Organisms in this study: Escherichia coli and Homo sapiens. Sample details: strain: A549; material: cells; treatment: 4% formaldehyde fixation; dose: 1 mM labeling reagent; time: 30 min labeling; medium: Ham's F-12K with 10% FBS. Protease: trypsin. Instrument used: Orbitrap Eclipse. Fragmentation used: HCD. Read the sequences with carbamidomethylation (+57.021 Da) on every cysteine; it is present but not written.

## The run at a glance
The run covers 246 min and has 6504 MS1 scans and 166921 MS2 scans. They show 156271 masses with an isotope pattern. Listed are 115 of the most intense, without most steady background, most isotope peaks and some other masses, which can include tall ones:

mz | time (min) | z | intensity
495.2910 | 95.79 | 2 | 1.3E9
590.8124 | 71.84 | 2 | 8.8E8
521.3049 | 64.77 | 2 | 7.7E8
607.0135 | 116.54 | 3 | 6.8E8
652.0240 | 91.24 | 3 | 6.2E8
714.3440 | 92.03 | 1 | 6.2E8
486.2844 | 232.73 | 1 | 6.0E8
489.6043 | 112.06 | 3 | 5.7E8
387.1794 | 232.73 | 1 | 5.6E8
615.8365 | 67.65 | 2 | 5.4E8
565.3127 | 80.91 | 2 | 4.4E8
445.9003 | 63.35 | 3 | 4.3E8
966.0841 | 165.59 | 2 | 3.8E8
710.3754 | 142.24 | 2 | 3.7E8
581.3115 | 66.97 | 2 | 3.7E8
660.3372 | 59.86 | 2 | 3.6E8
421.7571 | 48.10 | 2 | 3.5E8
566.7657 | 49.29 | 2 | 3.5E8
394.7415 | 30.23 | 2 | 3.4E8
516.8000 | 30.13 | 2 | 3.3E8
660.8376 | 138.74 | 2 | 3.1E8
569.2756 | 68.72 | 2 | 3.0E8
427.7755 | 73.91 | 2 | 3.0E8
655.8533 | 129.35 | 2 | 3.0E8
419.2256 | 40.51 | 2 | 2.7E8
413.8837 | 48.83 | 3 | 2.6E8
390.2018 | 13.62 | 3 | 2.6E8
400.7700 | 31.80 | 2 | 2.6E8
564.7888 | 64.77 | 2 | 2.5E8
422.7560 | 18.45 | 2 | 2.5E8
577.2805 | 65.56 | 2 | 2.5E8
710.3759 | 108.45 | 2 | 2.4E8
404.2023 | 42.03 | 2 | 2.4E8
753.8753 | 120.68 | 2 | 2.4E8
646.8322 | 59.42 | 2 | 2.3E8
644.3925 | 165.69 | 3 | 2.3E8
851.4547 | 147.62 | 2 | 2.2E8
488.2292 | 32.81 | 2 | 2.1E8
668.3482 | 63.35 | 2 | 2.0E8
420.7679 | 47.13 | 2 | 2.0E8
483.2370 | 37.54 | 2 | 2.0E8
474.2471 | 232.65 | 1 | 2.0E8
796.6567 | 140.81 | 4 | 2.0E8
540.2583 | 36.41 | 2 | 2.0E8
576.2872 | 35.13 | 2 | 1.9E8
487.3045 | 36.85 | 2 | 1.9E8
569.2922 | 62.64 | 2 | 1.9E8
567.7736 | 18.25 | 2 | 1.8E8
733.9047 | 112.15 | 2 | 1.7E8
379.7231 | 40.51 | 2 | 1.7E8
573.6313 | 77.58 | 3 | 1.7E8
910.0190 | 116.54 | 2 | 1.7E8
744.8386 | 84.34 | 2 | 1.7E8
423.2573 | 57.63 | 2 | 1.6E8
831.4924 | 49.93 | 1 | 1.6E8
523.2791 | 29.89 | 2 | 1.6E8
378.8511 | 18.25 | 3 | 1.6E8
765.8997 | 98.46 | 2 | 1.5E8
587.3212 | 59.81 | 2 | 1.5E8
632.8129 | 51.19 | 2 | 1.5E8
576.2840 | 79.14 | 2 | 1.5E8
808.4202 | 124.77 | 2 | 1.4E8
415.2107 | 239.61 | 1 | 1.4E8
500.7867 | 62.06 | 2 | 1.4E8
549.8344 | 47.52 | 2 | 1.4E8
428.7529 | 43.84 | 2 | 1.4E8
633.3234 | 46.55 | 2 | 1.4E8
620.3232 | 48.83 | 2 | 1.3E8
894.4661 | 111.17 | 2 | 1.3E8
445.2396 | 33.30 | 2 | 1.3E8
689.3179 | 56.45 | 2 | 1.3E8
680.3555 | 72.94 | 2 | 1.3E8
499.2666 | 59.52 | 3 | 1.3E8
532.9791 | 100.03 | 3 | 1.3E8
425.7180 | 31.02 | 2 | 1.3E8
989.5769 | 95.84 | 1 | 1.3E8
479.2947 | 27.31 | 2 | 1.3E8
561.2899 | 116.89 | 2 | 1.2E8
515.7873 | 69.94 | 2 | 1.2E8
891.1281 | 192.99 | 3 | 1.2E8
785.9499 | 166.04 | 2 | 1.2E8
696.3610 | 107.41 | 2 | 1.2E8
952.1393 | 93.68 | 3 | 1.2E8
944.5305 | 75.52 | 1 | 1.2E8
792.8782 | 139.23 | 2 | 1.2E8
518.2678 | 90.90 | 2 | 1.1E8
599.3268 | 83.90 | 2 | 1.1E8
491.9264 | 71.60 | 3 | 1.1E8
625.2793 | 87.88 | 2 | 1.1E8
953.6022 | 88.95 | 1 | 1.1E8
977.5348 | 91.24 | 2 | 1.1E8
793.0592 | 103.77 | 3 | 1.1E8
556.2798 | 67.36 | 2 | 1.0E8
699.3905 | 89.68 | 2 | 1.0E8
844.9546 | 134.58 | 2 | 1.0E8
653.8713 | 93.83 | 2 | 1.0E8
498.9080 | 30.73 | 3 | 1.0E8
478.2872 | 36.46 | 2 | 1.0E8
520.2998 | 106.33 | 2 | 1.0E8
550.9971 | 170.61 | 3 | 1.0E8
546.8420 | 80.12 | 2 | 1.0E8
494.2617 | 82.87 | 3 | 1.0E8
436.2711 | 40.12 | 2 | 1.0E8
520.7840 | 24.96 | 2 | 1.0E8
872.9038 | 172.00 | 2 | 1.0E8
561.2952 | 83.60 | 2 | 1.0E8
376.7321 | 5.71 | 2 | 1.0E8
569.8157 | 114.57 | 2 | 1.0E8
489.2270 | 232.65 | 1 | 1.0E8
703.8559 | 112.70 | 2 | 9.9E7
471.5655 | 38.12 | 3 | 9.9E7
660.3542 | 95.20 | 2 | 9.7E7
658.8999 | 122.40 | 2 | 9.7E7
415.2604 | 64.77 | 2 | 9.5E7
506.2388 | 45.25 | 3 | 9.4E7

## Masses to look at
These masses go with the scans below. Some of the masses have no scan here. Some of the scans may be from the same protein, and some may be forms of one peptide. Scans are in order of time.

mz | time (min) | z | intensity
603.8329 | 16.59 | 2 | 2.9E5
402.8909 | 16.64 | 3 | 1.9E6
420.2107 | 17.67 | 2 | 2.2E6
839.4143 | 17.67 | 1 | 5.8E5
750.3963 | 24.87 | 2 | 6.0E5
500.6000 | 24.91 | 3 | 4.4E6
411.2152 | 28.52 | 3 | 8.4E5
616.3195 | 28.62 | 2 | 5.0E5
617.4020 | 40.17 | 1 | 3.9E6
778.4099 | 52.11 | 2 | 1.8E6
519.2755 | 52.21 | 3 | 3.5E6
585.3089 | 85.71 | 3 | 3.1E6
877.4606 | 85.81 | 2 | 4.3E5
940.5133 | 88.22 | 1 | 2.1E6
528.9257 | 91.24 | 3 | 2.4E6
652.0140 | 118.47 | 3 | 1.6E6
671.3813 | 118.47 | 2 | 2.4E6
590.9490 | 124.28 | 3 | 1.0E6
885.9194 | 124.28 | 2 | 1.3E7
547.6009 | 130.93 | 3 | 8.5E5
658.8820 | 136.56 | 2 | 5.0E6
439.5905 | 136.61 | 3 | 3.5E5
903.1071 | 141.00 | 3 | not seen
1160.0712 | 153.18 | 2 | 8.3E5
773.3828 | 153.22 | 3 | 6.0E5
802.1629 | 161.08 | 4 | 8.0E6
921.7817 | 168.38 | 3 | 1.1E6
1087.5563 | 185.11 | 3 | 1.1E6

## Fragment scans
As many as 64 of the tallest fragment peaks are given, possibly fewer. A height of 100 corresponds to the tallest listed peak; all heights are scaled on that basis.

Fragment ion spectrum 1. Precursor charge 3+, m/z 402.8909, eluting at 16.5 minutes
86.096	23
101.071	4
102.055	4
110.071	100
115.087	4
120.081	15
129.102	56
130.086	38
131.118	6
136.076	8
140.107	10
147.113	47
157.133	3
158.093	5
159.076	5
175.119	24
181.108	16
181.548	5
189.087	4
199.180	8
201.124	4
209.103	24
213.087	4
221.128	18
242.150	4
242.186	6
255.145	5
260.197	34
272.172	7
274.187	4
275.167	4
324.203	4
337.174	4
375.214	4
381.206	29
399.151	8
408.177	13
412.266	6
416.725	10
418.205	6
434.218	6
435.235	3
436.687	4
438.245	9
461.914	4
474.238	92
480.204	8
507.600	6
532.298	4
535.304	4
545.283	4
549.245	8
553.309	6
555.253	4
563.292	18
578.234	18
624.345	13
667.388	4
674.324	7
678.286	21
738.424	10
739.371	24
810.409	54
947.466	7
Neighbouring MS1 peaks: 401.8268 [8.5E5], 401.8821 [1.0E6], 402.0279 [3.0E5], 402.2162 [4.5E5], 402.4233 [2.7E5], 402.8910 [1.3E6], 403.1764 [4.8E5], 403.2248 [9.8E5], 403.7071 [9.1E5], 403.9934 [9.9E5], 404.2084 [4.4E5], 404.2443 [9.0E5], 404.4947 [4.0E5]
Fragment matches: 147.113 [y1], 260.197 [y2], 535.304 [y9²⁺], 209.103 [b2], 275.167 [b4²⁺], 381.206 [b6²⁺], 416.725 [b7²⁺], 947.466 [b8], 474.238 [b8²⁺], 129.102 [y1-H2O], 130.086 [y1-NH3], 242.186 [y2-H2O], 375.214 [b3-H2O], 532.298 [b4-NH3], 181.108 [a2], 213.087 [int(PD)], 399.151 [int(PDAD)], 412.266 [int(AK[Propionyl]R)], 553.309 [int(K[Propionyl]RPD)], 86.096 [Imm-L/I], 110.071 [Imm-H]
Possible sequences: {"HAK[Propionyl]RPDADLK": "90%"}
Protein: Calnexin (CANX, P27824)

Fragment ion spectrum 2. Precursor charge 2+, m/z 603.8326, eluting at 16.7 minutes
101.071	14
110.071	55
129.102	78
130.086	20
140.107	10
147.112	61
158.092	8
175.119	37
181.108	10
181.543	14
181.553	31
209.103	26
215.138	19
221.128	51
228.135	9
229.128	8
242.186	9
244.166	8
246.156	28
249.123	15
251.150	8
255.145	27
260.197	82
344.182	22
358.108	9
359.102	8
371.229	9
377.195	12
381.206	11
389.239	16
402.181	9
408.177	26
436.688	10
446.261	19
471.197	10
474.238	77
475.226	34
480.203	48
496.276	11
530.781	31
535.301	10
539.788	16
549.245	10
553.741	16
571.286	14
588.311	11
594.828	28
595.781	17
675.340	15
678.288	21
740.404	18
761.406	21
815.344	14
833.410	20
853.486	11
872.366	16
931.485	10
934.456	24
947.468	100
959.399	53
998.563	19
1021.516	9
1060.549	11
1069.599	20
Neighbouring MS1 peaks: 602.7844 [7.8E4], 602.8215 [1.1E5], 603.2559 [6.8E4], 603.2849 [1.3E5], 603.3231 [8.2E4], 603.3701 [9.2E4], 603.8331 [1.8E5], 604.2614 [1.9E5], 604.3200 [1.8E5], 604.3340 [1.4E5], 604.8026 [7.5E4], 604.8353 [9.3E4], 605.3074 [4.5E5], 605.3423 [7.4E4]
The same neutral mass as scan 1, in a different charge state and at about the same time. Recurring here: that scan's b2, b6²⁺, b8, b8²⁺, y1, y2 and y9²⁺.
Fragment matches: 147.112 [y1], 260.197 [y2], 446.261 [y4], 998.563 [y8], 1069.599 [y9], 535.301 [y9²⁺], 209.103 [b2], 761.406 [b6], 381.206 [b6²⁺], 947.468 [b8], 474.238 [b8²⁺], 1060.549 [b9], 530.781 [b9²⁺], 129.102 [y1-H2O], 130.086 [y1-NH3], 242.186 [y2-H2O], 181.108 [a2], 594.828 [precursor-H2O²⁺], 110.071 [Imm-H]
Possible sequences: {"HAK[Propionyl]RPDADLK": "85%", "another sequence or form": "15%"}
Protein: Calnexin (CANX, P27824)

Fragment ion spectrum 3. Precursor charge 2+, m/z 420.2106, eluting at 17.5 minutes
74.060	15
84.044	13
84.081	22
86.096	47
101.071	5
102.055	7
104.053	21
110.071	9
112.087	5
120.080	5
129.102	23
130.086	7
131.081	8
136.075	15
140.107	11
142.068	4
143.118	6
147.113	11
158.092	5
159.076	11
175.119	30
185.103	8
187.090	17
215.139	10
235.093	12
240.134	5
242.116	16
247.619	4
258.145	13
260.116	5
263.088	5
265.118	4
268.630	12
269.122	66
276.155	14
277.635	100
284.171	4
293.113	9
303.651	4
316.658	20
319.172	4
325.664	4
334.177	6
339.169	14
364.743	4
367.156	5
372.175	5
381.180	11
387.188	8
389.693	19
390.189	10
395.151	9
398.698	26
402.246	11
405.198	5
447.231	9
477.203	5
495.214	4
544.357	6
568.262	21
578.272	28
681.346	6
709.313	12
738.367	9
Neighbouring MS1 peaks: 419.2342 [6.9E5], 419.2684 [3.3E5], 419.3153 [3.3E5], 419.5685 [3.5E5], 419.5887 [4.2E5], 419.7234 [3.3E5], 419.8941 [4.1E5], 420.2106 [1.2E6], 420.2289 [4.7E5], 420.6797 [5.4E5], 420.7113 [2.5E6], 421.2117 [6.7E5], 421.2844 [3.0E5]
Fragment matches: 147.113 [y1], 276.155 [y2], 405.198 [y3], 568.262 [y4], 681.346 [y5], 738.367 [y6], 159.076 [b2], 129.102 [y1-H2O], 130.086 [y1-NH3], 258.145 [y2-H2O], 387.188 [y3-H2O], 74.060 [a1], 131.081 [a2], 334.177 [int(GIY)], 84.044 [Imm-E-H2O], 84.081 [Imm-K-NH3], 86.096 [Imm-L/I], 102.055 [Imm-E], 136.075 [Imm-Y]
Possible sequences: {"TGIYEEK": "99%"}
Protein: Calnexin (CANX, P27824)
Another precursor seems to contribute: MMMQSGR (2+), giving 175.119 [y1], 263.088 [b2], 319.172 [y3], 447.231 [y4], 578.272 [y5], 709.313 [y6]

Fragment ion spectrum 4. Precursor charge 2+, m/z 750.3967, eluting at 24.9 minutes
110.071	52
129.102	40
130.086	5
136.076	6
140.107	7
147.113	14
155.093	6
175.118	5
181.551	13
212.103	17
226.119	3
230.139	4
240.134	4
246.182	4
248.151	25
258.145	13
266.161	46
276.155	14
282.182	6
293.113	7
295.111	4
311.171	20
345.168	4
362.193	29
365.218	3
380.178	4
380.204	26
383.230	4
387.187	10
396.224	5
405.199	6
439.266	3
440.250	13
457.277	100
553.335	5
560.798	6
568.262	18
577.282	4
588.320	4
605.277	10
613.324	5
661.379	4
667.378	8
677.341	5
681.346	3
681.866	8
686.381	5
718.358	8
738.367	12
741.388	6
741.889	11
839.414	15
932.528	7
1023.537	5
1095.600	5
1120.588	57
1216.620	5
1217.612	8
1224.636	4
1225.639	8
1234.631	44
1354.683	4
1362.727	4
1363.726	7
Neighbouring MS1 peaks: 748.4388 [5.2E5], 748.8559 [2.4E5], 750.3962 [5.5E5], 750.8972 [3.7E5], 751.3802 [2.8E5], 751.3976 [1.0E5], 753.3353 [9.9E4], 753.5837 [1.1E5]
Compared with scan 3, this peptide measures about 660.37 Da heavier. Shared peaks include scan 3's y1, y2, y3, y4, y5 and y6.
Fragment matches: 147.113 [y1], 276.155 [y2], 405.199 [y3], 568.262 [y4], 681.346 [y5], 738.367 [y6], 839.414 [y7], 1023.537 [y8], 1120.588 [y9], 560.798 [y9²⁺], 1234.631 [y10], 1362.727 [y11], 681.866 [y11²⁺], 266.161 [b2], 380.204 [b3], 661.379 [b5], 932.528 [b8], 1095.600 [b9], 1224.636 [b10], 677.341 [b11²⁺], 129.102 [y1-H2O], 130.086 [y1-NH3], 258.145 [y2-H2O], 387.187 [y3-H2O], 1216.620 [y10-H2O], 1217.612 [y10-NH3], 248.151 [b2-H2O], 362.193 [b3-H2O], 741.388 [precursor-H2O²⁺], 741.889 [precursor-NH3²⁺], 212.103 [int(NP)], 282.182 [int(PK[Propionyl])], 293.113 [int(YE)], 365.218 [int(PK[Propionyl]T-H2O)], 383.230 [int(PK[Propionyl]T)], 396.224 [int(NPK[Propionyl])], 440.250 [int(PK[Propionyl]TG)], 553.335 [int(PK[Propionyl]TGI)], 110.071 [Imm-H], 136.076 [Imm-Y], 1363.726 [y11 13C]
Possible sequences: {"HKNPK[Propionyl]TGIYEEK": "90%"}
Protein: Calnexin (CANX, P27824)

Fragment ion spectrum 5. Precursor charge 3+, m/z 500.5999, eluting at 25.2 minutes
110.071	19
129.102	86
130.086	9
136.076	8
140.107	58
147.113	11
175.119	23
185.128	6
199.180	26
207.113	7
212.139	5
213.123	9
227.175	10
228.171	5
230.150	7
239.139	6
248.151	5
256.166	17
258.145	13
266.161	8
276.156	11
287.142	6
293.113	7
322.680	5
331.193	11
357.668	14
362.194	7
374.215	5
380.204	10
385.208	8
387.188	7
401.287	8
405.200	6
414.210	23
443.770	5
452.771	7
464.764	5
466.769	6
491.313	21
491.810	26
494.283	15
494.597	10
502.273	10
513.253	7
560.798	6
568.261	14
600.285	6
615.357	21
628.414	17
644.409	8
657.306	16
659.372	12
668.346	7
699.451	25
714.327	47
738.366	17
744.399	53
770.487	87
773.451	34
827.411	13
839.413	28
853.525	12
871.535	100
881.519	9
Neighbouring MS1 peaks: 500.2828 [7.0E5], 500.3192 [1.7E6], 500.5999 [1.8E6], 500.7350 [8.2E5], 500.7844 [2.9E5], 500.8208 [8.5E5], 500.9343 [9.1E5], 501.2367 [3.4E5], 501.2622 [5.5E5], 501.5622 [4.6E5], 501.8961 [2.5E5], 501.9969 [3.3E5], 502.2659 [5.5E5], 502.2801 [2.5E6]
The same neutral mass as scan 4, at another charge and at about the same time. Shared peaks include scan 4's b3, y1, y2, y3, y4, y6, y7 and y9²⁺.
Fragment matches: 147.113 [y1], 276.156 [y2], 405.200 [y3], 568.261 [y4], 738.366 [y6], 839.413 [y7], 560.798 [y9²⁺], 266.161 [b2], 380.204 [b3], 331.193 [b5²⁺], 466.769 [b8²⁺], 129.102 [y1-H2O], 130.086 [y1-NH3], 258.145 [y2-H2O], 387.188 [y3-H2O], 248.151 [b2-H2O], 362.194 [b3-H2O], 322.680 [b5-NH3²⁺], 494.597 [precursor-H2O³⁺], 110.071 [Imm-H], 136.076 [Imm-Y]
Possible sequences: {"HKNPK[Propionyl]TGIYEEK": "90%"}
Protein: Calnexin (CANX, P27824)

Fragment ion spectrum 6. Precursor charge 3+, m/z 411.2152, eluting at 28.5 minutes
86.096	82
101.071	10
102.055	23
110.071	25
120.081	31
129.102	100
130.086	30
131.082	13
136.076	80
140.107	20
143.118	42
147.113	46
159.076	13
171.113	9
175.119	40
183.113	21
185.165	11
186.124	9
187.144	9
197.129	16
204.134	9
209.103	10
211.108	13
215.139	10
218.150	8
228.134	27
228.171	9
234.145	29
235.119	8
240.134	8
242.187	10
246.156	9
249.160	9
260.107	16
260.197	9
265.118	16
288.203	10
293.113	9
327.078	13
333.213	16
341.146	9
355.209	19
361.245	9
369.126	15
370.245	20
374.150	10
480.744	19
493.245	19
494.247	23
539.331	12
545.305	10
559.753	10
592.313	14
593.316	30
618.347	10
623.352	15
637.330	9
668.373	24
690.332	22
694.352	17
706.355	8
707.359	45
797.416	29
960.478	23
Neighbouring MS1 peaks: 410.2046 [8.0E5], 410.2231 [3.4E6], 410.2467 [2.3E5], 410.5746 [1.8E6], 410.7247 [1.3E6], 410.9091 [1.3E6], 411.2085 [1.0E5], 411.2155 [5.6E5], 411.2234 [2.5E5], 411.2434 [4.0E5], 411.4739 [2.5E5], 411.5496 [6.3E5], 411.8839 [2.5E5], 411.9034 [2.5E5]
Against scan 3, this peptide measures about 392.22 Da heavier. Recurring here: that scan's b2 and y1. Shifted by that mass: scan 3's y2 to 668.373 (y5 here), y3 to 797.416 (y6 here), y4 to 960.478 (y7 here).
Fragment matches: 147.113 [y1], 218.150 [y2], 355.209 [y3], 539.331 [y4], 668.373 [y5], 797.416 [y6], 960.478 [y7], 480.744 [y7²⁺], 159.076 [b2], 129.102 [y1-H2O], 130.086 [y1-NH3], 131.082 [a2], 86.096 [Imm-L/I], 102.055 [Imm-E], 110.071 [Imm-H], 136.076 [Imm-Y]
Possible sequences: {"TGIYEEK[Propionyl]HAK": "90%"}
Protein: Calnexin (CANX, P27824)

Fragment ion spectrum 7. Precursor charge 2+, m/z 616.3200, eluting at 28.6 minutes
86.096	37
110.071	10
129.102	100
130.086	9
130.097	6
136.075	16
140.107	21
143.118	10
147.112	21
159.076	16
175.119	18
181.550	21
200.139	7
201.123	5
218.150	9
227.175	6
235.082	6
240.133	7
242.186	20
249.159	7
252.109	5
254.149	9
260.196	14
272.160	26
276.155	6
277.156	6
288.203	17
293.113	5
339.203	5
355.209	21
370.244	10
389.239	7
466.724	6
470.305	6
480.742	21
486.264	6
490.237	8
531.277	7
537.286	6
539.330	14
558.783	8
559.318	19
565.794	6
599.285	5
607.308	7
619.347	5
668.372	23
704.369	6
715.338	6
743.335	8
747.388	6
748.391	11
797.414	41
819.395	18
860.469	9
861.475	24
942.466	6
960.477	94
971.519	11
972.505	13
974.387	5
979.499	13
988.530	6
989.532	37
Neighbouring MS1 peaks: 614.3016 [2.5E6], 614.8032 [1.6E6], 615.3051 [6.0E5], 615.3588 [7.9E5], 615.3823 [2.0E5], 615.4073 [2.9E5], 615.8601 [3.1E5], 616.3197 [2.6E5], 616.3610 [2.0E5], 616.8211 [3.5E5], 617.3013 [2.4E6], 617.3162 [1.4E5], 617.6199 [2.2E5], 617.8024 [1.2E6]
Same neutral mass as scan 6, at another charge and at about the same time. Recurring here: that scan's y1, y2, y3, y4, y5, y6, y7 and y7²⁺.
Fragment matches: 147.112 [y1], 218.150 [y2], 355.209 [y3], 539.330 [y4], 668.372 [y5], 797.414 [y6], 960.477 [y7], 480.742 [y7²⁺], 537.286 [y8²⁺], 565.794 [y9²⁺], 159.076 [b2], 272.160 [b3], 129.102 [y1-H2O], 130.086 [y1-NH3], 200.139 [y2-H2O], 201.123 [y2-NH3], 942.466 [y7-H2O], 254.149 [b3-H2O], 607.308 [precursor-H2O²⁺], 249.159 [int(IY-CO)], 277.156 [int(IY)], 293.113 [int(YE)], 86.096 [Imm-L/I], 110.071 [Imm-H], 136.075 [Imm-Y]
Possible sequences: {"TGIYEEK[Propionyl]HAK": "90%"}
Protein: Calnexin (CANX, P27824)

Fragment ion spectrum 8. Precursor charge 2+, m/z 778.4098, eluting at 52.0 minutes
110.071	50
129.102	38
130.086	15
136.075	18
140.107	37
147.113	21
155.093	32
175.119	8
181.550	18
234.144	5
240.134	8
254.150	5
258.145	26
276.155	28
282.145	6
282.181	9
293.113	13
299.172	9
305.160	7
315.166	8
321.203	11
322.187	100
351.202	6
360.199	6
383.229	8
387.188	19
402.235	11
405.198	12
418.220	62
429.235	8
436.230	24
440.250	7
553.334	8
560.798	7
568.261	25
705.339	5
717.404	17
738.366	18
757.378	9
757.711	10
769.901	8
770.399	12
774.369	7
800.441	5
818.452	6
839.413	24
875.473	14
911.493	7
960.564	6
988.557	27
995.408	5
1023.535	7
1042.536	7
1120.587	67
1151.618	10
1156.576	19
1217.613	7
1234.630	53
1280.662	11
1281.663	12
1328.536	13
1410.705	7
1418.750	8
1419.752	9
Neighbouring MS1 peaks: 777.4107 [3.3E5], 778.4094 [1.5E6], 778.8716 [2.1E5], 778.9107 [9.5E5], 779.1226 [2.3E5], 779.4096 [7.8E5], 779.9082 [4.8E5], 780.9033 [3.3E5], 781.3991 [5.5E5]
Relative to scan 4, the neutral mass is about 56.03 Da heavier. Shared peaks include that scan's y3, y4, y6, y7, y8, y9, y9²⁺ and y10. Shifted by that mass: scan 4's b2 to 322.187, b3 to 436.230, b5 to 717.404, b8 to 988.557, b9 to 1151.618.
Fragment matches: 147.113 [y1], 276.155 [y2], 405.198 [y3], 568.261 [y4], 738.366 [y6], 839.413 [y7], 1023.535 [y8], 1120.587 [y9], 560.798 [y9²⁺], 1234.630 [y10], 1418.750 [y11], 322.187 [b2], 436.230 [b3], 717.404 [b5], 818.452 [b6], 875.473 [b7], 988.557 [b8], 1151.618 [b9], 1280.662 [b10], 129.102 [y1-H2O], 130.086 [y1-NH3], 258.145 [y2-H2O], 387.188 [y3-H2O], 1217.613 [y10-NH3], 305.160 [b2-NH3], 418.220 [b3-H2O], 800.441 [b6-H2O], 429.235 [b7-H2O²⁺], 960.564 [a8], 769.901 [precursor-NH3²⁺], 282.181 [int(PK[Propionyl])], 293.113 [int(YE)], 299.172 [int(K[Propionyl]N)], 383.229 [int(PK[Propionyl]T)], 440.250 [int(PK[Propionyl]TG)], 553.334 [int(PK[Propionyl]TGI)], 110.071 [Imm-H], 136.075 [Imm-Y], 770.399 [precursor-NH3²⁺ 13C], 1281.663 [b10 13C], 1419.752 [y11 13C]
Possible sequences: {"HK[Propionyl]NPK[Propionyl]TGIYEEK": "90%"}
Protein: Calnexin (CANX, P27824)

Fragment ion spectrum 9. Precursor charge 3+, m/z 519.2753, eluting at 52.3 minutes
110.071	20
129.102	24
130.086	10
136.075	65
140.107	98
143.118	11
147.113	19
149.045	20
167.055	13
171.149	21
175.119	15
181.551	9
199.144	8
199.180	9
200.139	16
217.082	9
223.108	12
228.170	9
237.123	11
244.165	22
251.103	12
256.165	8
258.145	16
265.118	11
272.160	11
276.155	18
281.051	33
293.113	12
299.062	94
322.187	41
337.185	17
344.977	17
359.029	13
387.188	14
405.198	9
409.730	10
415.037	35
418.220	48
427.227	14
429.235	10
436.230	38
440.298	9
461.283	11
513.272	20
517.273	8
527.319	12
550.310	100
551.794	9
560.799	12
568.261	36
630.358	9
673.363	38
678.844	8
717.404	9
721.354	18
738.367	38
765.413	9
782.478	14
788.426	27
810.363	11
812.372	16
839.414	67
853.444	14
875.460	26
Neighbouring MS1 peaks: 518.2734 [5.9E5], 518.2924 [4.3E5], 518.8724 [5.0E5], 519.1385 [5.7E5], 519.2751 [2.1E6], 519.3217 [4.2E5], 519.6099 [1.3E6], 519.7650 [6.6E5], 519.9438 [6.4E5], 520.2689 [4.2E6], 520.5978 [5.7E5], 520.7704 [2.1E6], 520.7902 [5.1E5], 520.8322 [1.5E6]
The same neutral mass as scan 8, at another charge and at about the same time. Shared peaks include that scan's b5, y1, y2, y3, y4, y6, y7 and y9²⁺.
Fragment matches: 147.113 [y1], 276.155 [y2], 405.198 [y3], 568.261 [y4], 738.367 [y6], 839.414 [y7], 560.799 [y9²⁺], 322.187 [b2], 436.230 [b3], 717.404 [b5], 409.730 [b6²⁺], 129.102 [y1-H2O], 130.086 [y1-NH3], 258.145 [y2-H2O], 387.188 [y3-H2O], 551.794 [y9-H2O²⁺], 418.220 [b3-H2O], 429.235 [b7-H2O²⁺], 513.272 [precursor-H2O³⁺], 272.160 [int(TGI)], 110.071 [Imm-H], 136.075 [Imm-Y]
Possible sequences: {"HK[Propionyl]NPK[Propionyl]TGIYEEK": "90%"}
Protein: Calnexin (CANX, P27824)

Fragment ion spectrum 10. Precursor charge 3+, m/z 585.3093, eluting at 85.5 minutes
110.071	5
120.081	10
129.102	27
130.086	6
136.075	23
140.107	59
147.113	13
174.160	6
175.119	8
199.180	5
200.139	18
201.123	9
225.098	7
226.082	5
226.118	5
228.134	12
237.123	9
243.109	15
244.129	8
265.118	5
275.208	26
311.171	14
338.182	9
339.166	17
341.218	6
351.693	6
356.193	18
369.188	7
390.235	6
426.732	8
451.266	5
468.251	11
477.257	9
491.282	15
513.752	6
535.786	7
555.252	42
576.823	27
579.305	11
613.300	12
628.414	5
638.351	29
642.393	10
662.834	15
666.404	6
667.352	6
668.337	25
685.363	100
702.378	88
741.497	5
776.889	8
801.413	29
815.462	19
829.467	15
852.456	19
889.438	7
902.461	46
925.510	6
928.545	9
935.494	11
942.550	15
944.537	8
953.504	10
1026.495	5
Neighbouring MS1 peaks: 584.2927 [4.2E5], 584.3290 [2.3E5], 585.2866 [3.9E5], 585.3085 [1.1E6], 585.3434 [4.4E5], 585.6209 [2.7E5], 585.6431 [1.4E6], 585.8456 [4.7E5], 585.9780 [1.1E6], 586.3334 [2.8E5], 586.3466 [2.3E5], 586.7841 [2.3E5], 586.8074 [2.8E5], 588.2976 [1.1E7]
Fragment matches: 147.113 [y1], 275.208 [y2], 390.235 [y3], 491.282 [y4], 638.351 [y5], 801.413 [y6], 902.461 [y7], 369.188 [b3], 555.252 [b5], 668.337 [b6], 852.456 [b7], 426.732 [b7²⁺], 953.504 [b8], 477.257 [b8²⁺], 129.102 [y1-H2O], 130.086 [y1-NH3], 935.494 [b8-H2O], 468.251 [b8-H2O²⁺], 925.510 [a8], 579.305 [precursor-H2O³⁺], 120.081 [Imm-F], 136.075 [Imm-Y]
Possible sequences: {"RPDADLK[Propionyl]TYFTDKK": "90%"}
Protein: Calnexin (CANX, P27824)

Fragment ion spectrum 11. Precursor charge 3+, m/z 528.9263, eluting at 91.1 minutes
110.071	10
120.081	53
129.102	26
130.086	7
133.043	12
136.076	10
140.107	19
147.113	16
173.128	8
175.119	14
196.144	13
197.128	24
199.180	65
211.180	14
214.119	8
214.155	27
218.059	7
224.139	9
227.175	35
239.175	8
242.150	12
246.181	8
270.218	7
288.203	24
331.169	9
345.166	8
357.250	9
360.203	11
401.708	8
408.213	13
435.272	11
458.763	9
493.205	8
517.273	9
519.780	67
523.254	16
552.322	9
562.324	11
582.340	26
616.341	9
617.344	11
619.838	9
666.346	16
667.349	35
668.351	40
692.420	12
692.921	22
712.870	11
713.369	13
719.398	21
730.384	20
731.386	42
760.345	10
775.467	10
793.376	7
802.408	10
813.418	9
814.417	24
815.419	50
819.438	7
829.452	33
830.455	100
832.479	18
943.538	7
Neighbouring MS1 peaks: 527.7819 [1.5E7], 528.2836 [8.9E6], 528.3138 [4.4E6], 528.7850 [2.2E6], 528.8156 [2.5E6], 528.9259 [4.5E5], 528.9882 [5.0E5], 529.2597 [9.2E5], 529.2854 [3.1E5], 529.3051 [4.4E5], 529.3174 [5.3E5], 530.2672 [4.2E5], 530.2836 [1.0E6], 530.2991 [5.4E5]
Fragment matches: 175.119 [y1], 435.272 [y3], 582.340 [y4], 719.398 [y5], 360.203 [y5²⁺], 832.479 [y6], 562.324 [y8²⁺], 619.838 [y9²⁺], 712.870 [y11²⁺], 218.059 [b2], 133.043 [a1], 523.254 [precursor-NH3³⁺], 110.071 [Imm-H], 120.081 [Imm-F], 136.076 [Imm-Y], 713.369 [y11²⁺ 13C]
Possible sequences: {"CGEDYKLHFIFR": "99%"}
Protein: Calnexin (CANX, P27824) (or a close relative)
Another precursor seems to contribute: LIVNVNDLR (2+), giving 227.175 [b2], 288.203 [y2], 517.273 [y4], 616.341 [y5], 730.384 [y6], 829.452 [y7]

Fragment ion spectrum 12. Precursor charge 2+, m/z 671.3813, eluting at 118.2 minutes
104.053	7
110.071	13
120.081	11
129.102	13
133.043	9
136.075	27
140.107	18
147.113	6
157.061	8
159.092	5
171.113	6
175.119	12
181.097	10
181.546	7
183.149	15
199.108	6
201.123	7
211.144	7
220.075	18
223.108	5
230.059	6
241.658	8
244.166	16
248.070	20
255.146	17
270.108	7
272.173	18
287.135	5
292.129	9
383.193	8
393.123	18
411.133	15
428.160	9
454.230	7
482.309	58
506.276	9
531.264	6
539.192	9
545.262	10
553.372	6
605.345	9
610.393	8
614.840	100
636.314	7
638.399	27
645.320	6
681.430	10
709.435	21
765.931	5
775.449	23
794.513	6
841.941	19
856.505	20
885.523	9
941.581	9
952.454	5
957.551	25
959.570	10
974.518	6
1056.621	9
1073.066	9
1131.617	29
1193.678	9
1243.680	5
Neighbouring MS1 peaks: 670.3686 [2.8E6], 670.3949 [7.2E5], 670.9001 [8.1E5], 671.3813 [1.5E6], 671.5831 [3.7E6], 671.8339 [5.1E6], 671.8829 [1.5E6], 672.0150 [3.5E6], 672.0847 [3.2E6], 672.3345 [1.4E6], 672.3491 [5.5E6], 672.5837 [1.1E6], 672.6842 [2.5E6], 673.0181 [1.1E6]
Fragment matches: 175.119 [y1], 506.276 [y4], 605.345 [y5], 775.449 [y7], 959.570 [y8], 1131.617 [y10], 614.840 [y11²⁺], 211.144 [b2], 383.193 [b4], 183.149 [a2], 270.108 [int(PGD)], 454.230 [int(PGDK[Propionyl])], 104.053 [Imm-M]
Possible sequences: {"LPGDK[Propionyl]GLVLMSR": "90%"}
Protein: Calnexin (CANX, P27824)

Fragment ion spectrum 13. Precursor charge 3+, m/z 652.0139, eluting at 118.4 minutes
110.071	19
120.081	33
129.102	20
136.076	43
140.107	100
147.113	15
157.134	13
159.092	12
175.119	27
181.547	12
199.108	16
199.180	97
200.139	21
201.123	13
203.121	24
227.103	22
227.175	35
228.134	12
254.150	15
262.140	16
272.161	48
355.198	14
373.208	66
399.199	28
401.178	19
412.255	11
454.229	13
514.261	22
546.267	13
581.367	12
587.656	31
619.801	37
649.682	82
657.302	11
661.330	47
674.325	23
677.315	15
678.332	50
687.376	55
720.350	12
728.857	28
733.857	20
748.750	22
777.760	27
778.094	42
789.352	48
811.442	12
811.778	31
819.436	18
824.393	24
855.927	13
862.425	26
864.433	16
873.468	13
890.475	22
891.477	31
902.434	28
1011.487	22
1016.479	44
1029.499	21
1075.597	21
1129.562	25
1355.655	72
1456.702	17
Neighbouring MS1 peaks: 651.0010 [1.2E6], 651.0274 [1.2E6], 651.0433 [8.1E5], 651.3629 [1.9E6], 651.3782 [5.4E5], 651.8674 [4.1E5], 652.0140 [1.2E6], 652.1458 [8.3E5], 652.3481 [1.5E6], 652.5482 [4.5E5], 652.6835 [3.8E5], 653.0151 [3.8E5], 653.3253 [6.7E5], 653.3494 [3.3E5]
Fragment matches: 147.113 [y1], 262.140 [y2], 399.199 [y3], 546.267 [y4], 674.325 [y5], 789.352 [y6], 902.434 [y7], 1016.479 [y8], 1129.562 [y9], 1355.655 [y11], 678.332 [y11²⁺], 1456.702 [y12], 728.857 [y12²⁺], 864.433 [y14²⁺], 227.175 [b2], 129.102 [y1-H2O], 657.302 [y5-NH3], 720.350 [y12-NH3²⁺], 855.927 [y14-NH3²⁺], 581.367 [b5-H2O], 199.180 [a2], 355.198 [int(SK[Propionyl]T-H2O)], 373.208 [int(SK[Propionyl]T)], 454.229 [int(PELN)], 110.071 [Imm-H], 120.081 [Imm-F]
Possible sequences: {"LLSK[Propionyl]TPELNLDQFHDK": "90%"}
Protein: Calnexin (CANX, P27824)

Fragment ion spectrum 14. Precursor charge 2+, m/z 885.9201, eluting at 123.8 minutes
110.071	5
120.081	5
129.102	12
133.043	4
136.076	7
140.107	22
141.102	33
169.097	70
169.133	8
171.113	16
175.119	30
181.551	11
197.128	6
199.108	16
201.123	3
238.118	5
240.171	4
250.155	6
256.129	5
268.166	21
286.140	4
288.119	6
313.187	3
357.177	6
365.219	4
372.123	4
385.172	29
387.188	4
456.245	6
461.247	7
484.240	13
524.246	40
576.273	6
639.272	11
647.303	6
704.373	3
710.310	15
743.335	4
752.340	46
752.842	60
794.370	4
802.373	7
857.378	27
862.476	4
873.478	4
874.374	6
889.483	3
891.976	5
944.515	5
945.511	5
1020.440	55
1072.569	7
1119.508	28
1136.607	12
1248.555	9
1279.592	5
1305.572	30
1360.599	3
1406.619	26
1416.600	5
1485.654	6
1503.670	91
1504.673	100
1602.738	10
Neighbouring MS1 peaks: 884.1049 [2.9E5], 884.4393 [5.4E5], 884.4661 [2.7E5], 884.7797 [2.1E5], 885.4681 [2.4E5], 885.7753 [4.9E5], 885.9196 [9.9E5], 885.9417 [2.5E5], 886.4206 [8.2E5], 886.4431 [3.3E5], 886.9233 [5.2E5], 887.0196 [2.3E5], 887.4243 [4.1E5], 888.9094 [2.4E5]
Fragment matches: 175.119 [y1], 524.246 [y4], 639.272 [y5], 710.310 [y6], 857.378 [y7], 1020.440 [y8], 1119.508 [y9], 1248.555 [y10], 1305.572 [y11], 1406.619 [y12], 1503.670 [y13], 752.340 [y13²⁺], 1602.738 [y14], 169.097 [b2], 268.166 [b3], 365.219 [b4], 1485.654 [y13-H2O], 743.335 [y13-H2O²⁺], 250.155 [b3-H2O], 141.102 [a2], 240.171 [a3], 169.133 [int(PV-CO)], 171.113 [int(PT-CO)], 197.128 [int(PV)], 199.108 [int(PT)], 238.118 [int(PTG-H2O)], 256.129 [int(PTG)], 286.140 [int(GEV)], 288.119 [int(TGE)], 385.172 [int(PTGE)], 387.188 [int(TGEV)], 484.240 [int(PTGEV)], 647.303 [int(PTGEVY)], 120.081 [Imm-F], 136.076 [Imm-Y], 752.842 [y13²⁺ 13C], 1504.673 [y13 13C]
Possible sequences: {"APVPTGEVYFADSFDR": "99%"}
Protein: Calnexin (CANX, P27824)

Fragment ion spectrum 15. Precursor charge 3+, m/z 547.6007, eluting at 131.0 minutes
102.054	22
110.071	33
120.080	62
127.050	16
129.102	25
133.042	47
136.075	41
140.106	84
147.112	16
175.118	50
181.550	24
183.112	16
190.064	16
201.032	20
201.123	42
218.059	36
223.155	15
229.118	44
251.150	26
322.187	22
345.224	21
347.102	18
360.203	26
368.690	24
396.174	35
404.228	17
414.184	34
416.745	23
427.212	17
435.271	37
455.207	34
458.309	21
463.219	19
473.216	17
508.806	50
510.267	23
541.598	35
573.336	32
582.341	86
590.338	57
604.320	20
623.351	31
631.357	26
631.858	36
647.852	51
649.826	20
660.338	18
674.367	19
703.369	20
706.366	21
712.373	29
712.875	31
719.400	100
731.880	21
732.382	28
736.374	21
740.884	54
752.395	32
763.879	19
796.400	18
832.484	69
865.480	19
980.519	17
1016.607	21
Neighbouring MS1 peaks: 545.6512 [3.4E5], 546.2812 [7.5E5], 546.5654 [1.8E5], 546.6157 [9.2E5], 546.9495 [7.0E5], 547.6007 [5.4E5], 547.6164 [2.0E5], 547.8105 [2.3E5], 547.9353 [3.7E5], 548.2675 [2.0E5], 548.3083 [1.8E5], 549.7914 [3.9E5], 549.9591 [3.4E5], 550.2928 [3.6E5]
Compared with scan 11, this peptide measures about 56.02 Da heavier. Shared peaks include scan 11's b2, y1, y3, y4, y5, y5²⁺ and y6. Shifted by that mass, divided by the ion's charge: scan 11's y8²⁺ to 590.338, y9²⁺ to 647.852, y11²⁺ to 740.884.
Fragment matches: 175.118 [y1], 322.187 [y2], 435.271 [y3], 582.341 [y4], 719.400 [y5], 360.203 [y5²⁺], 832.484 [y6], 416.745 [y6²⁺], 1016.607 [y7], 508.806 [y7²⁺], 590.338 [y8²⁺], 647.852 [y9²⁺], 712.373 [y10²⁺], 740.884 [y11²⁺], 218.059 [b2], 347.102 [b3], 703.369 [y10-H2O²⁺], 731.880 [y11-H2O²⁺], 133.042 [a1], 190.064 [a2], 541.598 [precursor-H2O³⁺], 223.155 [int(LH-CO)], 251.150 [int(LH)], 463.219 [int(DYK[Propionyl])], 102.054 [Imm-E], 110.071 [Imm-H], 120.080 [Imm-F], 136.075 [Imm-Y], 712.875 [y10²⁺ 13C], 732.382 [y11-H2O²⁺ 13C]
Possible sequences: {"CGEDYK[Propionyl]LHFIFR": "90%"}
Protein: Calnexin (CANX, P27824) (or a close relative)

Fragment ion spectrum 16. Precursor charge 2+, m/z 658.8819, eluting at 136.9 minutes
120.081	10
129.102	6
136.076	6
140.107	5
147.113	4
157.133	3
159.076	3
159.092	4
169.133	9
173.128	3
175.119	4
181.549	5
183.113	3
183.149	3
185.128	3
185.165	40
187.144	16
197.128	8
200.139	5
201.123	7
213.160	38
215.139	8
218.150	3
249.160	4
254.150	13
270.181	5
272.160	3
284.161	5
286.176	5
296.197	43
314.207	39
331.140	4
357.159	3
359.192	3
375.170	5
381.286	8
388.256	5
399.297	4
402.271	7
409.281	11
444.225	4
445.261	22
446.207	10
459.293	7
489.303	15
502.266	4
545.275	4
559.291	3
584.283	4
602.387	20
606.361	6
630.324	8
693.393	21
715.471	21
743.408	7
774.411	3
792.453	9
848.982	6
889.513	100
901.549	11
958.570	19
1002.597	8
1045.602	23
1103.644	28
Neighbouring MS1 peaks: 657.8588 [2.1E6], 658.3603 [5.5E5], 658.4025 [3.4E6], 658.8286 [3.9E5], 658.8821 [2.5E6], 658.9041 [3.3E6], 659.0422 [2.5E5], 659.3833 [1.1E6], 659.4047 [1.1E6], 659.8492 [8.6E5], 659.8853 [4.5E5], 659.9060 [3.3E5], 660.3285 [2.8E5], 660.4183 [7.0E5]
Fragment matches: 147.113 [y1], 218.150 [y2], 402.271 [y3], 489.303 [y4], 602.387 [y5], 715.471 [y6], 901.549 [y7], 958.570 [y8], 1045.602 [y9], 159.076 [b2], 272.160 [b3], 359.192 [b4], 129.102 [y1-H2O], 200.139 [y2-H2O], 201.123 [y2-NH3], 254.150 [b3-H2O], 584.283 [b6-H2O], 296.197 [int(ILS-H2O)], 314.207 [int(ILS)], 331.140 [int(SGW)], 444.225 [int(LSGW)], 159.092 [Imm-W]
Possible sequences: {"GTLSGWILSK[Propionyl]AK": "90%"}
Protein: Calnexin (CANX, P27824)

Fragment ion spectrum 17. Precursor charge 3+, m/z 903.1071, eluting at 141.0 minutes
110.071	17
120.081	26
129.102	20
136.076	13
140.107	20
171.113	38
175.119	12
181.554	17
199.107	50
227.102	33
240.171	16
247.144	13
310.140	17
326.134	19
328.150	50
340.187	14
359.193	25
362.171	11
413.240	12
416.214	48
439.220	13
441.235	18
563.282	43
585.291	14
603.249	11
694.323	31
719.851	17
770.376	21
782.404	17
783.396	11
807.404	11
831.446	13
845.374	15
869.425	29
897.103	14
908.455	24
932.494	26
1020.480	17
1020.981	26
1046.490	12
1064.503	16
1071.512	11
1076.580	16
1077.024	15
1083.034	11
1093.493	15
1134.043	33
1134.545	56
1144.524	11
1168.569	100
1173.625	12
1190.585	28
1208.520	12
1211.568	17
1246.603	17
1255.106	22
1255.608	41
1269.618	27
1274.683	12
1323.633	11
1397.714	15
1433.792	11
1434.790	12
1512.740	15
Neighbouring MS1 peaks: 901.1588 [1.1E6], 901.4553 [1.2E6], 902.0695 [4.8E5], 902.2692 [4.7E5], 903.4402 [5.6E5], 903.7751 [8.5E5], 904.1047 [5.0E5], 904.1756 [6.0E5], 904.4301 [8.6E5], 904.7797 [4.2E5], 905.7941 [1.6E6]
Fragment matches: 359.193 [y3], 416.214 [y4], 563.282 [y5], 694.323 [y6], 807.404 [y7], 908.455 [y8], 1071.512 [y9], 1168.569 [y10], 1269.618 [y11], 1397.714 [y12], 1512.740 [y13], 1020.480 [y17²⁺], 1077.024 [y18²⁺], 1134.043 [y19²⁺], 1190.585 [y20²⁺], 1255.106 [y21²⁺], 869.425 [y22³⁺], 199.107 [b2], 328.150 [b3], 441.235 [b4], 783.396 [b7], 719.851 [b12²⁺], 770.376 [b13²⁺], 129.102 [y1-H2O], 1246.603 [y21-NH3²⁺], 310.140 [b3-H2O], 1064.503 [b18-NH3²⁺], 171.113 [a2], 413.240 [a4], 897.103 [precursor-H2O³⁺], 227.102 [int(PE)], 340.187 [int(PEL)], 362.171 [int(TPY)], 110.071 [Imm-H], 120.081 [Imm-F], 136.076 [Imm-Y], 1020.981 [y17²⁺ 13C], 1134.545 [y19²⁺ 13C], 1255.608 [y21²⁺ 13C]
Possible sequences: {"TPELNLDQFHDKTPYTIMFGPDK": "99%"}
Protein: Calnexin (CANX, P27824)

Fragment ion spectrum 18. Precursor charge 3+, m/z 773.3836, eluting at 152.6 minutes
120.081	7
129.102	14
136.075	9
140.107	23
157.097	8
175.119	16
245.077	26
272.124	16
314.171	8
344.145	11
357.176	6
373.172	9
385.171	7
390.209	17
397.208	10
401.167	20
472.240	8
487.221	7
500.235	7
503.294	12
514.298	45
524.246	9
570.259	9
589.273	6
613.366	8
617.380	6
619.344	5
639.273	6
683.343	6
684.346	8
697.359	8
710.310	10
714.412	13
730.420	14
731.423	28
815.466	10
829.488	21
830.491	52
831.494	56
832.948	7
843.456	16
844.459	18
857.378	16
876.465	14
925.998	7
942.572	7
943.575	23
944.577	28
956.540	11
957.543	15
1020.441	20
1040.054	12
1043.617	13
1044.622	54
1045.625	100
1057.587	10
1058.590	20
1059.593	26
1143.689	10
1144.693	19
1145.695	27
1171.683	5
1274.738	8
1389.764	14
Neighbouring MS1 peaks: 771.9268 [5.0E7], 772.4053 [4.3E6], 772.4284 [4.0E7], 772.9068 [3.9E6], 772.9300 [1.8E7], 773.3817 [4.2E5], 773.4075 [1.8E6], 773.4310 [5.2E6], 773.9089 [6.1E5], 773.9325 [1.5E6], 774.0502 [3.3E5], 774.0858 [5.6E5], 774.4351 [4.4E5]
Fragment matches: 175.119 [y1], 524.246 [y4], 639.273 [y5], 710.310 [y6], 857.378 [y7], 1020.441 [y8], 619.344 [b5], 815.466 [b7], 120.081 [Imm-F], 136.075 [Imm-Y]
Possible sequences: {"VTYK[Propionyl]APVPTGEVYFADSFDR": "35%", "another sequence or form": "65%"}
Protein: Calnexin (CANX, P27824), if the peptide is right

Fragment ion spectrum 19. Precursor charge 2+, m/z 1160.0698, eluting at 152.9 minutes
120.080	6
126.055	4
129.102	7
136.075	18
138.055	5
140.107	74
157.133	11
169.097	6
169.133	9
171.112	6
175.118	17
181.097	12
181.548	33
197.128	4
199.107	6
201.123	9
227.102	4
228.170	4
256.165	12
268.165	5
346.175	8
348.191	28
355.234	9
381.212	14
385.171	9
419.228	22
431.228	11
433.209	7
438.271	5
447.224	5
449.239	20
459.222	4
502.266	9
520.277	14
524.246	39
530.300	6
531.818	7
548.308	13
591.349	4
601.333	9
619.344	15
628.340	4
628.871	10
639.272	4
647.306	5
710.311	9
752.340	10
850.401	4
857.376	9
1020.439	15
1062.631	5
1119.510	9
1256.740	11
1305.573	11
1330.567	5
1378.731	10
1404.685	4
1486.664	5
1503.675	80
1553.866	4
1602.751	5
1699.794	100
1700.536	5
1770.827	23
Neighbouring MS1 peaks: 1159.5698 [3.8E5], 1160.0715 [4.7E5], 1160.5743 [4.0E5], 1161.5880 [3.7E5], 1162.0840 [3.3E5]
Fragment matches: 175.118 [y1], 524.246 [y4], 639.272 [y5], 710.311 [y6], 857.376 [y7], 1020.439 [y8], 1119.510 [y9], 1305.573 [y11], 1503.675 [y13], 752.340 [y13²⁺], 1602.751 [y14], 1699.794 [y15], 850.401 [y15²⁺], 1770.827 [y16], 201.123 [b2], 548.308 [b4], 619.344 [b5], 346.175 [b3-H2O], 530.300 [b4-H2O], 601.333 [b5-H2O], 591.349 [a5], 169.097 [int(AP)], 169.133 [int(PV-CO)], 171.112 [int(PT-CO)], 181.097 [int(PT-H2O)], 197.128 [int(PV)], 199.107 [int(PT)], 228.170 [int(K[Propionyl]A-CO)], 256.165 [int(K[Propionyl]A)], 268.165 [int(APV)], 348.191 [int(YK[Propionyl])], 385.171 [int(PTGE)], 419.228 [int(YK[Propionyl]A)], 431.228 [int(TYK[Propionyl]-H2O)], 449.239 [int(TYK[Propionyl])], 520.277 [int(TYK[Propionyl]A)], 647.306 [int(PTGEVY)], 120.080 [Imm-F], 136.075 [Imm-Y]
Possible sequences: {"VTYK[Propionyl]APVPTGEVYFADSFDR as its M+1 isotope": "90%"}
Protein: Calnexin (CANX, P27824)

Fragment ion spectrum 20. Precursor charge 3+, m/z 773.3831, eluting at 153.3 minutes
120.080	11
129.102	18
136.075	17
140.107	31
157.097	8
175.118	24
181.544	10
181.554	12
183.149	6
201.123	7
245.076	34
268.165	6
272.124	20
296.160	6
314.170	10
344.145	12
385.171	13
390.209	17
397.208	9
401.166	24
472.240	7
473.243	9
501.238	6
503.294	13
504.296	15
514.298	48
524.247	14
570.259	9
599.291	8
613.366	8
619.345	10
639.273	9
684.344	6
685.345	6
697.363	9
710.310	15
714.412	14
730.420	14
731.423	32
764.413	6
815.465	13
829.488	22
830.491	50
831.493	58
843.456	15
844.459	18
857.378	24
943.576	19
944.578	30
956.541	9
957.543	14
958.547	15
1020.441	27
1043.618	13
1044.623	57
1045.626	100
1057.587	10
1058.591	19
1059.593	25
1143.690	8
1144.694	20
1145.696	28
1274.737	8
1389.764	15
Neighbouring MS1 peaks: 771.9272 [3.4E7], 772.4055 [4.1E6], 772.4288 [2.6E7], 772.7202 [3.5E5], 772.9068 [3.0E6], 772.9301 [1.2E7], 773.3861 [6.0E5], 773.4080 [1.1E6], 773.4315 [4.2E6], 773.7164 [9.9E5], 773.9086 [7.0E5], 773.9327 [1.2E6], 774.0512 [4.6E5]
Fragment matches: 175.118 [y1], 524.247 [y4], 639.273 [y5], 710.310 [y6], 857.378 [y7], 1020.441 [y8], 201.123 [b2], 619.345 [b5], 815.465 [b7], 120.080 [Imm-F], 136.075 [Imm-Y]
Possible sequences: {"VTYK[Propionyl]APVPTGEVYFADSFDR": "35%", "another sequence or form": "65%"}
Protein: Calnexin (CANX, P27824), if the peptide is right

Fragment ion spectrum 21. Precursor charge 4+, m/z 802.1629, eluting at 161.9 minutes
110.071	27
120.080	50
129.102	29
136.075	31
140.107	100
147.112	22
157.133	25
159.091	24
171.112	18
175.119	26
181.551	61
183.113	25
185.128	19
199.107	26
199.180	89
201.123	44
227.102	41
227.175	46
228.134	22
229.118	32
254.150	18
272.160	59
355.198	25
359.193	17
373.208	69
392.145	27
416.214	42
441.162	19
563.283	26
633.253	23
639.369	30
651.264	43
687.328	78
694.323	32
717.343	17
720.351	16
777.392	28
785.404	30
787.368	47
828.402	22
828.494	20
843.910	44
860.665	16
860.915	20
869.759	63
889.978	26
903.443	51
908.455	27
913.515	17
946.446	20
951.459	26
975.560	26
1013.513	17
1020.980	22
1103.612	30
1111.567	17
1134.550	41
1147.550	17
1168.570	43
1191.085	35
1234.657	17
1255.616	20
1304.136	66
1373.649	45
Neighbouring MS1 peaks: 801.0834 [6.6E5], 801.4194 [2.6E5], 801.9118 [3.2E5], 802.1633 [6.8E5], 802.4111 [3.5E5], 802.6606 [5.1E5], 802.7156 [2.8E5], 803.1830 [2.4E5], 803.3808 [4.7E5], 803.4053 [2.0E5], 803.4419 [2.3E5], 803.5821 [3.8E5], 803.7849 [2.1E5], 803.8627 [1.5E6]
Fragment matches: 147.112 [y1], 359.193 [y3], 416.214 [y4], 563.283 [y5], 694.323 [y6], 908.455 [y8], 1168.570 [y10], 227.175 [b2], 129.102 [y1-H2O], 199.180 [a2], 355.198 [int(SK[Propionyl]T-H2O)], 373.208 [int(SK[Propionyl]T)], 110.071 [Imm-H], 120.080 [Imm-F], 136.075 [Imm-Y]
Possible sequences: {"LLSK[Propionyl]TPELNLDQFHDKTPYTIMFGPDK as its M+1 isotope": "30%", "another sequence or form": "70%"}
Protein: Calnexin (CANX, P27824), if the peptide is right

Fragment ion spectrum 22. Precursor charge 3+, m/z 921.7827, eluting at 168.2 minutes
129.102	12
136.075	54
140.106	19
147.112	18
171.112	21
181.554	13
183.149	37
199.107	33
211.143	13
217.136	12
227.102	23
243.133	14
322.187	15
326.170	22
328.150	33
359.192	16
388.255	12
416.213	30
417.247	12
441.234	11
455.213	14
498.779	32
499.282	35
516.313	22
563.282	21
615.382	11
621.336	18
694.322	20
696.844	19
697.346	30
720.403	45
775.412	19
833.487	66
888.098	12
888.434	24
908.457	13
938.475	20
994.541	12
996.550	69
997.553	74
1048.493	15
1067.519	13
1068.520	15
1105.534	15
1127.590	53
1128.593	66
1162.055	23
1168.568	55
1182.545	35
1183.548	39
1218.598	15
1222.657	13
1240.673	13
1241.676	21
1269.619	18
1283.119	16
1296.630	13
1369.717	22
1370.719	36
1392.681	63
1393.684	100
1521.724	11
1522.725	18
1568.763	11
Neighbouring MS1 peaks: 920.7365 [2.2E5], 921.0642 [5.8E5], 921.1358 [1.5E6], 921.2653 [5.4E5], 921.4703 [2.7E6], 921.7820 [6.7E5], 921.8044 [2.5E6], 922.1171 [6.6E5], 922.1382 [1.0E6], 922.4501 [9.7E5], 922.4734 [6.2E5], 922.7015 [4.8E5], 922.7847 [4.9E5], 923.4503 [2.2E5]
Compared with scan 17, the neutral mass is about 56.03 Da heavier. Recurring here: scan 17's b4, y3, y4, y5, y6, y8, y10 and y11. Shifted by that mass, divided by the ion's charge: scan 17's y13 to 1568.763, y17²⁺ to 1048.493, y19²⁺ to 1162.055, y20²⁺ to 1218.598, y21²⁺ to 1283.119.
Fragment matches: 147.112 [y1], 359.192 [y3], 416.213 [y4], 563.282 [y5], 694.322 [y6], 908.457 [y8], 1168.568 [y10], 1269.619 [y11], 1568.763 [y13], 1048.493 [y17²⁺], 1162.055 [y19²⁺], 1218.598 [y20²⁺], 1283.119 [y21²⁺], 888.098 [y22³⁺], 199.107 [b2], 328.150 [b3], 441.234 [b4], 129.102 [y1-H2O], 171.112 [a2], 136.075 [Imm-Y], 888.434 [y22³⁺ 13C]
Possible sequences: {"TPELNLDQFHDK[Propionyl]TPYTIMFGPDK": "90%"}
Protein: Calnexin (CANX, P27824)

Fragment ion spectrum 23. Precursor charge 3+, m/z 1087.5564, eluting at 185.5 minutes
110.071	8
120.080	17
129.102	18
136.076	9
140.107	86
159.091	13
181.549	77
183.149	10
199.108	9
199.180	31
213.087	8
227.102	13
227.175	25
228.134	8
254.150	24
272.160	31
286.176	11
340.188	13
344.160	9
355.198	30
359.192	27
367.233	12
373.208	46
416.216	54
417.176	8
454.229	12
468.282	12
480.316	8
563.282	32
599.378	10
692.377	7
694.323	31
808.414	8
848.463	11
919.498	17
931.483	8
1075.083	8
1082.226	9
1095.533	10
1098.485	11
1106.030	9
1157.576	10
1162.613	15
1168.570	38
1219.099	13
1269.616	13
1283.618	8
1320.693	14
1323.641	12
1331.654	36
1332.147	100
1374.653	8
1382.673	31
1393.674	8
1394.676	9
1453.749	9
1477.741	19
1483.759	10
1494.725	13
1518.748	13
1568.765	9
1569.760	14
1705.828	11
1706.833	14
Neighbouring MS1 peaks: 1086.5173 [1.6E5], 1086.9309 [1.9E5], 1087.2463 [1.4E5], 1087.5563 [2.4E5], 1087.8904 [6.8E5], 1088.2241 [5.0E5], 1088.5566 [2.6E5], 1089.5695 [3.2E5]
Fragment matches: 359.192 [y3], 416.216 [y4], 563.282 [y5], 694.323 [y6], 1168.570 [y10], 1269.616 [y11], 1453.749 [y12], 1568.765 [y13], 1705.828 [y14], 1331.654 [y22²⁺], 227.175 [b2], 599.378 [b5], 129.102 [y1-H2O], 480.316 [b4-H2O], 199.180 [a2], 340.188 [int(PEL)], 355.198 [int(SK[Propionyl]T-H2O)], 373.208 [int(SK[Propionyl]T)], 417.176 [int(FGPD)], 454.229 [int(PELN)], 110.071 [Imm-H], 120.080 [Imm-F], 136.076 [Imm-Y], 1332.147 [y22²⁺ 13C], 1569.760 [y13 13C], 1706.833 [y14 13C]
Possible sequences: {"LLSK[Propionyl]TPELNLDQFHDK[Propionyl]TPYTIMFGPDK": "40%", "another sequence or form": "60%"}
Protein: Calnexin (CANX, P27824), if the peptide is right

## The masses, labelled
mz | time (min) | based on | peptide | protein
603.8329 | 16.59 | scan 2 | HAK[Propionyl]RPDADLK | CANX
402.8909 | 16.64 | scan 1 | HAK[Propionyl]RPDADLK | CANX
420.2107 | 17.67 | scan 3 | TGIYEEK | CANX
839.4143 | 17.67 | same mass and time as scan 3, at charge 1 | TGIYEEK | CANX
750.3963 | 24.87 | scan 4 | HKNPK[Propionyl]TGIYEEK | CANX
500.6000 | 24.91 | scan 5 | HKNPK[Propionyl]TGIYEEK | CANX
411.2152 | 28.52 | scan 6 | TGIYEEK[Propionyl]HAK | CANX
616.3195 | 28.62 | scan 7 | TGIYEEK[Propionyl]HAK | CANX
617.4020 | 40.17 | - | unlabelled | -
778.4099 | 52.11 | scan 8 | HK[Propionyl]NPK[Propionyl]TGIYEEK | CANX
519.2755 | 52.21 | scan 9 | HK[Propionyl]NPK[Propionyl]TGIYEEK | CANX
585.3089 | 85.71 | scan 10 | RPDADLK[Propionyl]TYFTDKK | CANX
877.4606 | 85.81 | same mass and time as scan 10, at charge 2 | RPDADLK[Propionyl]TYFTDKK | CANX
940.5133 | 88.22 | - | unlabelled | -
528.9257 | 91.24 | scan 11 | CGEDYKLHFIFR | CANX (or a close relative)
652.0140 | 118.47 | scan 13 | LLSK[Propionyl]TPELNLDQFHDK | CANX
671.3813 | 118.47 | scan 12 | LPGDK[Propionyl]GLVLMSR | CANX
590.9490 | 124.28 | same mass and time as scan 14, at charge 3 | APVPTGEVYFADSFDR | CANX
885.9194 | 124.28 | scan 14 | APVPTGEVYFADSFDR | CANX
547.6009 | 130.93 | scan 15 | CGEDYK[Propionyl]LHFIFR | CANX (or a close relative)
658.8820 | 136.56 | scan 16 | GTLSGWILSK[Propionyl]AK | CANX
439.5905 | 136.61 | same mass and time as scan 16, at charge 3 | GTLSGWILSK[Propionyl]AK | CANX
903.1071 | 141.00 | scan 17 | TPELNLDQFHDKTPYTIMFGPDK | CANX
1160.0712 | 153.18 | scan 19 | VTYK[Propionyl]APVPTGEVYFADSFDR as its M+1 isotope | CANX
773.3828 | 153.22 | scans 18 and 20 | VTYK[Propionyl]APVPTGEVYFADSFDR (only a guess) | CANX, if the peptide is right
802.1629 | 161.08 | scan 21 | LLSK[Propionyl]TPELNLDQFHDKTPYTIMFGPDK as its M+1 isotope (only a guess) | CANX, if the peptide is right
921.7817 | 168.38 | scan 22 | TPELNLDQFHDK[Propionyl]TPYTIMFGPDK | CANX
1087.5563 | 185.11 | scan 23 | LLSK[Propionyl]TPELNLDQFHDK[Propionyl]TPYTIMFGPDK (only a guess) | CANX, if the peptide is right

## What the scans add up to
- Scans 1, 2, 3, 4, 5, 6, 7, 8, 9, 10, 11, 12, 13, 14, 15, 16, 17, 19 and 22: 12 peptides of Calnexin (CANX, P27824). These scans cover residues 58-89, 114-125 and 167-234 of its 592 residues. 1 of the peptides could also come from a close relative. Scans 18, 20, 21 and 23 may belong here too.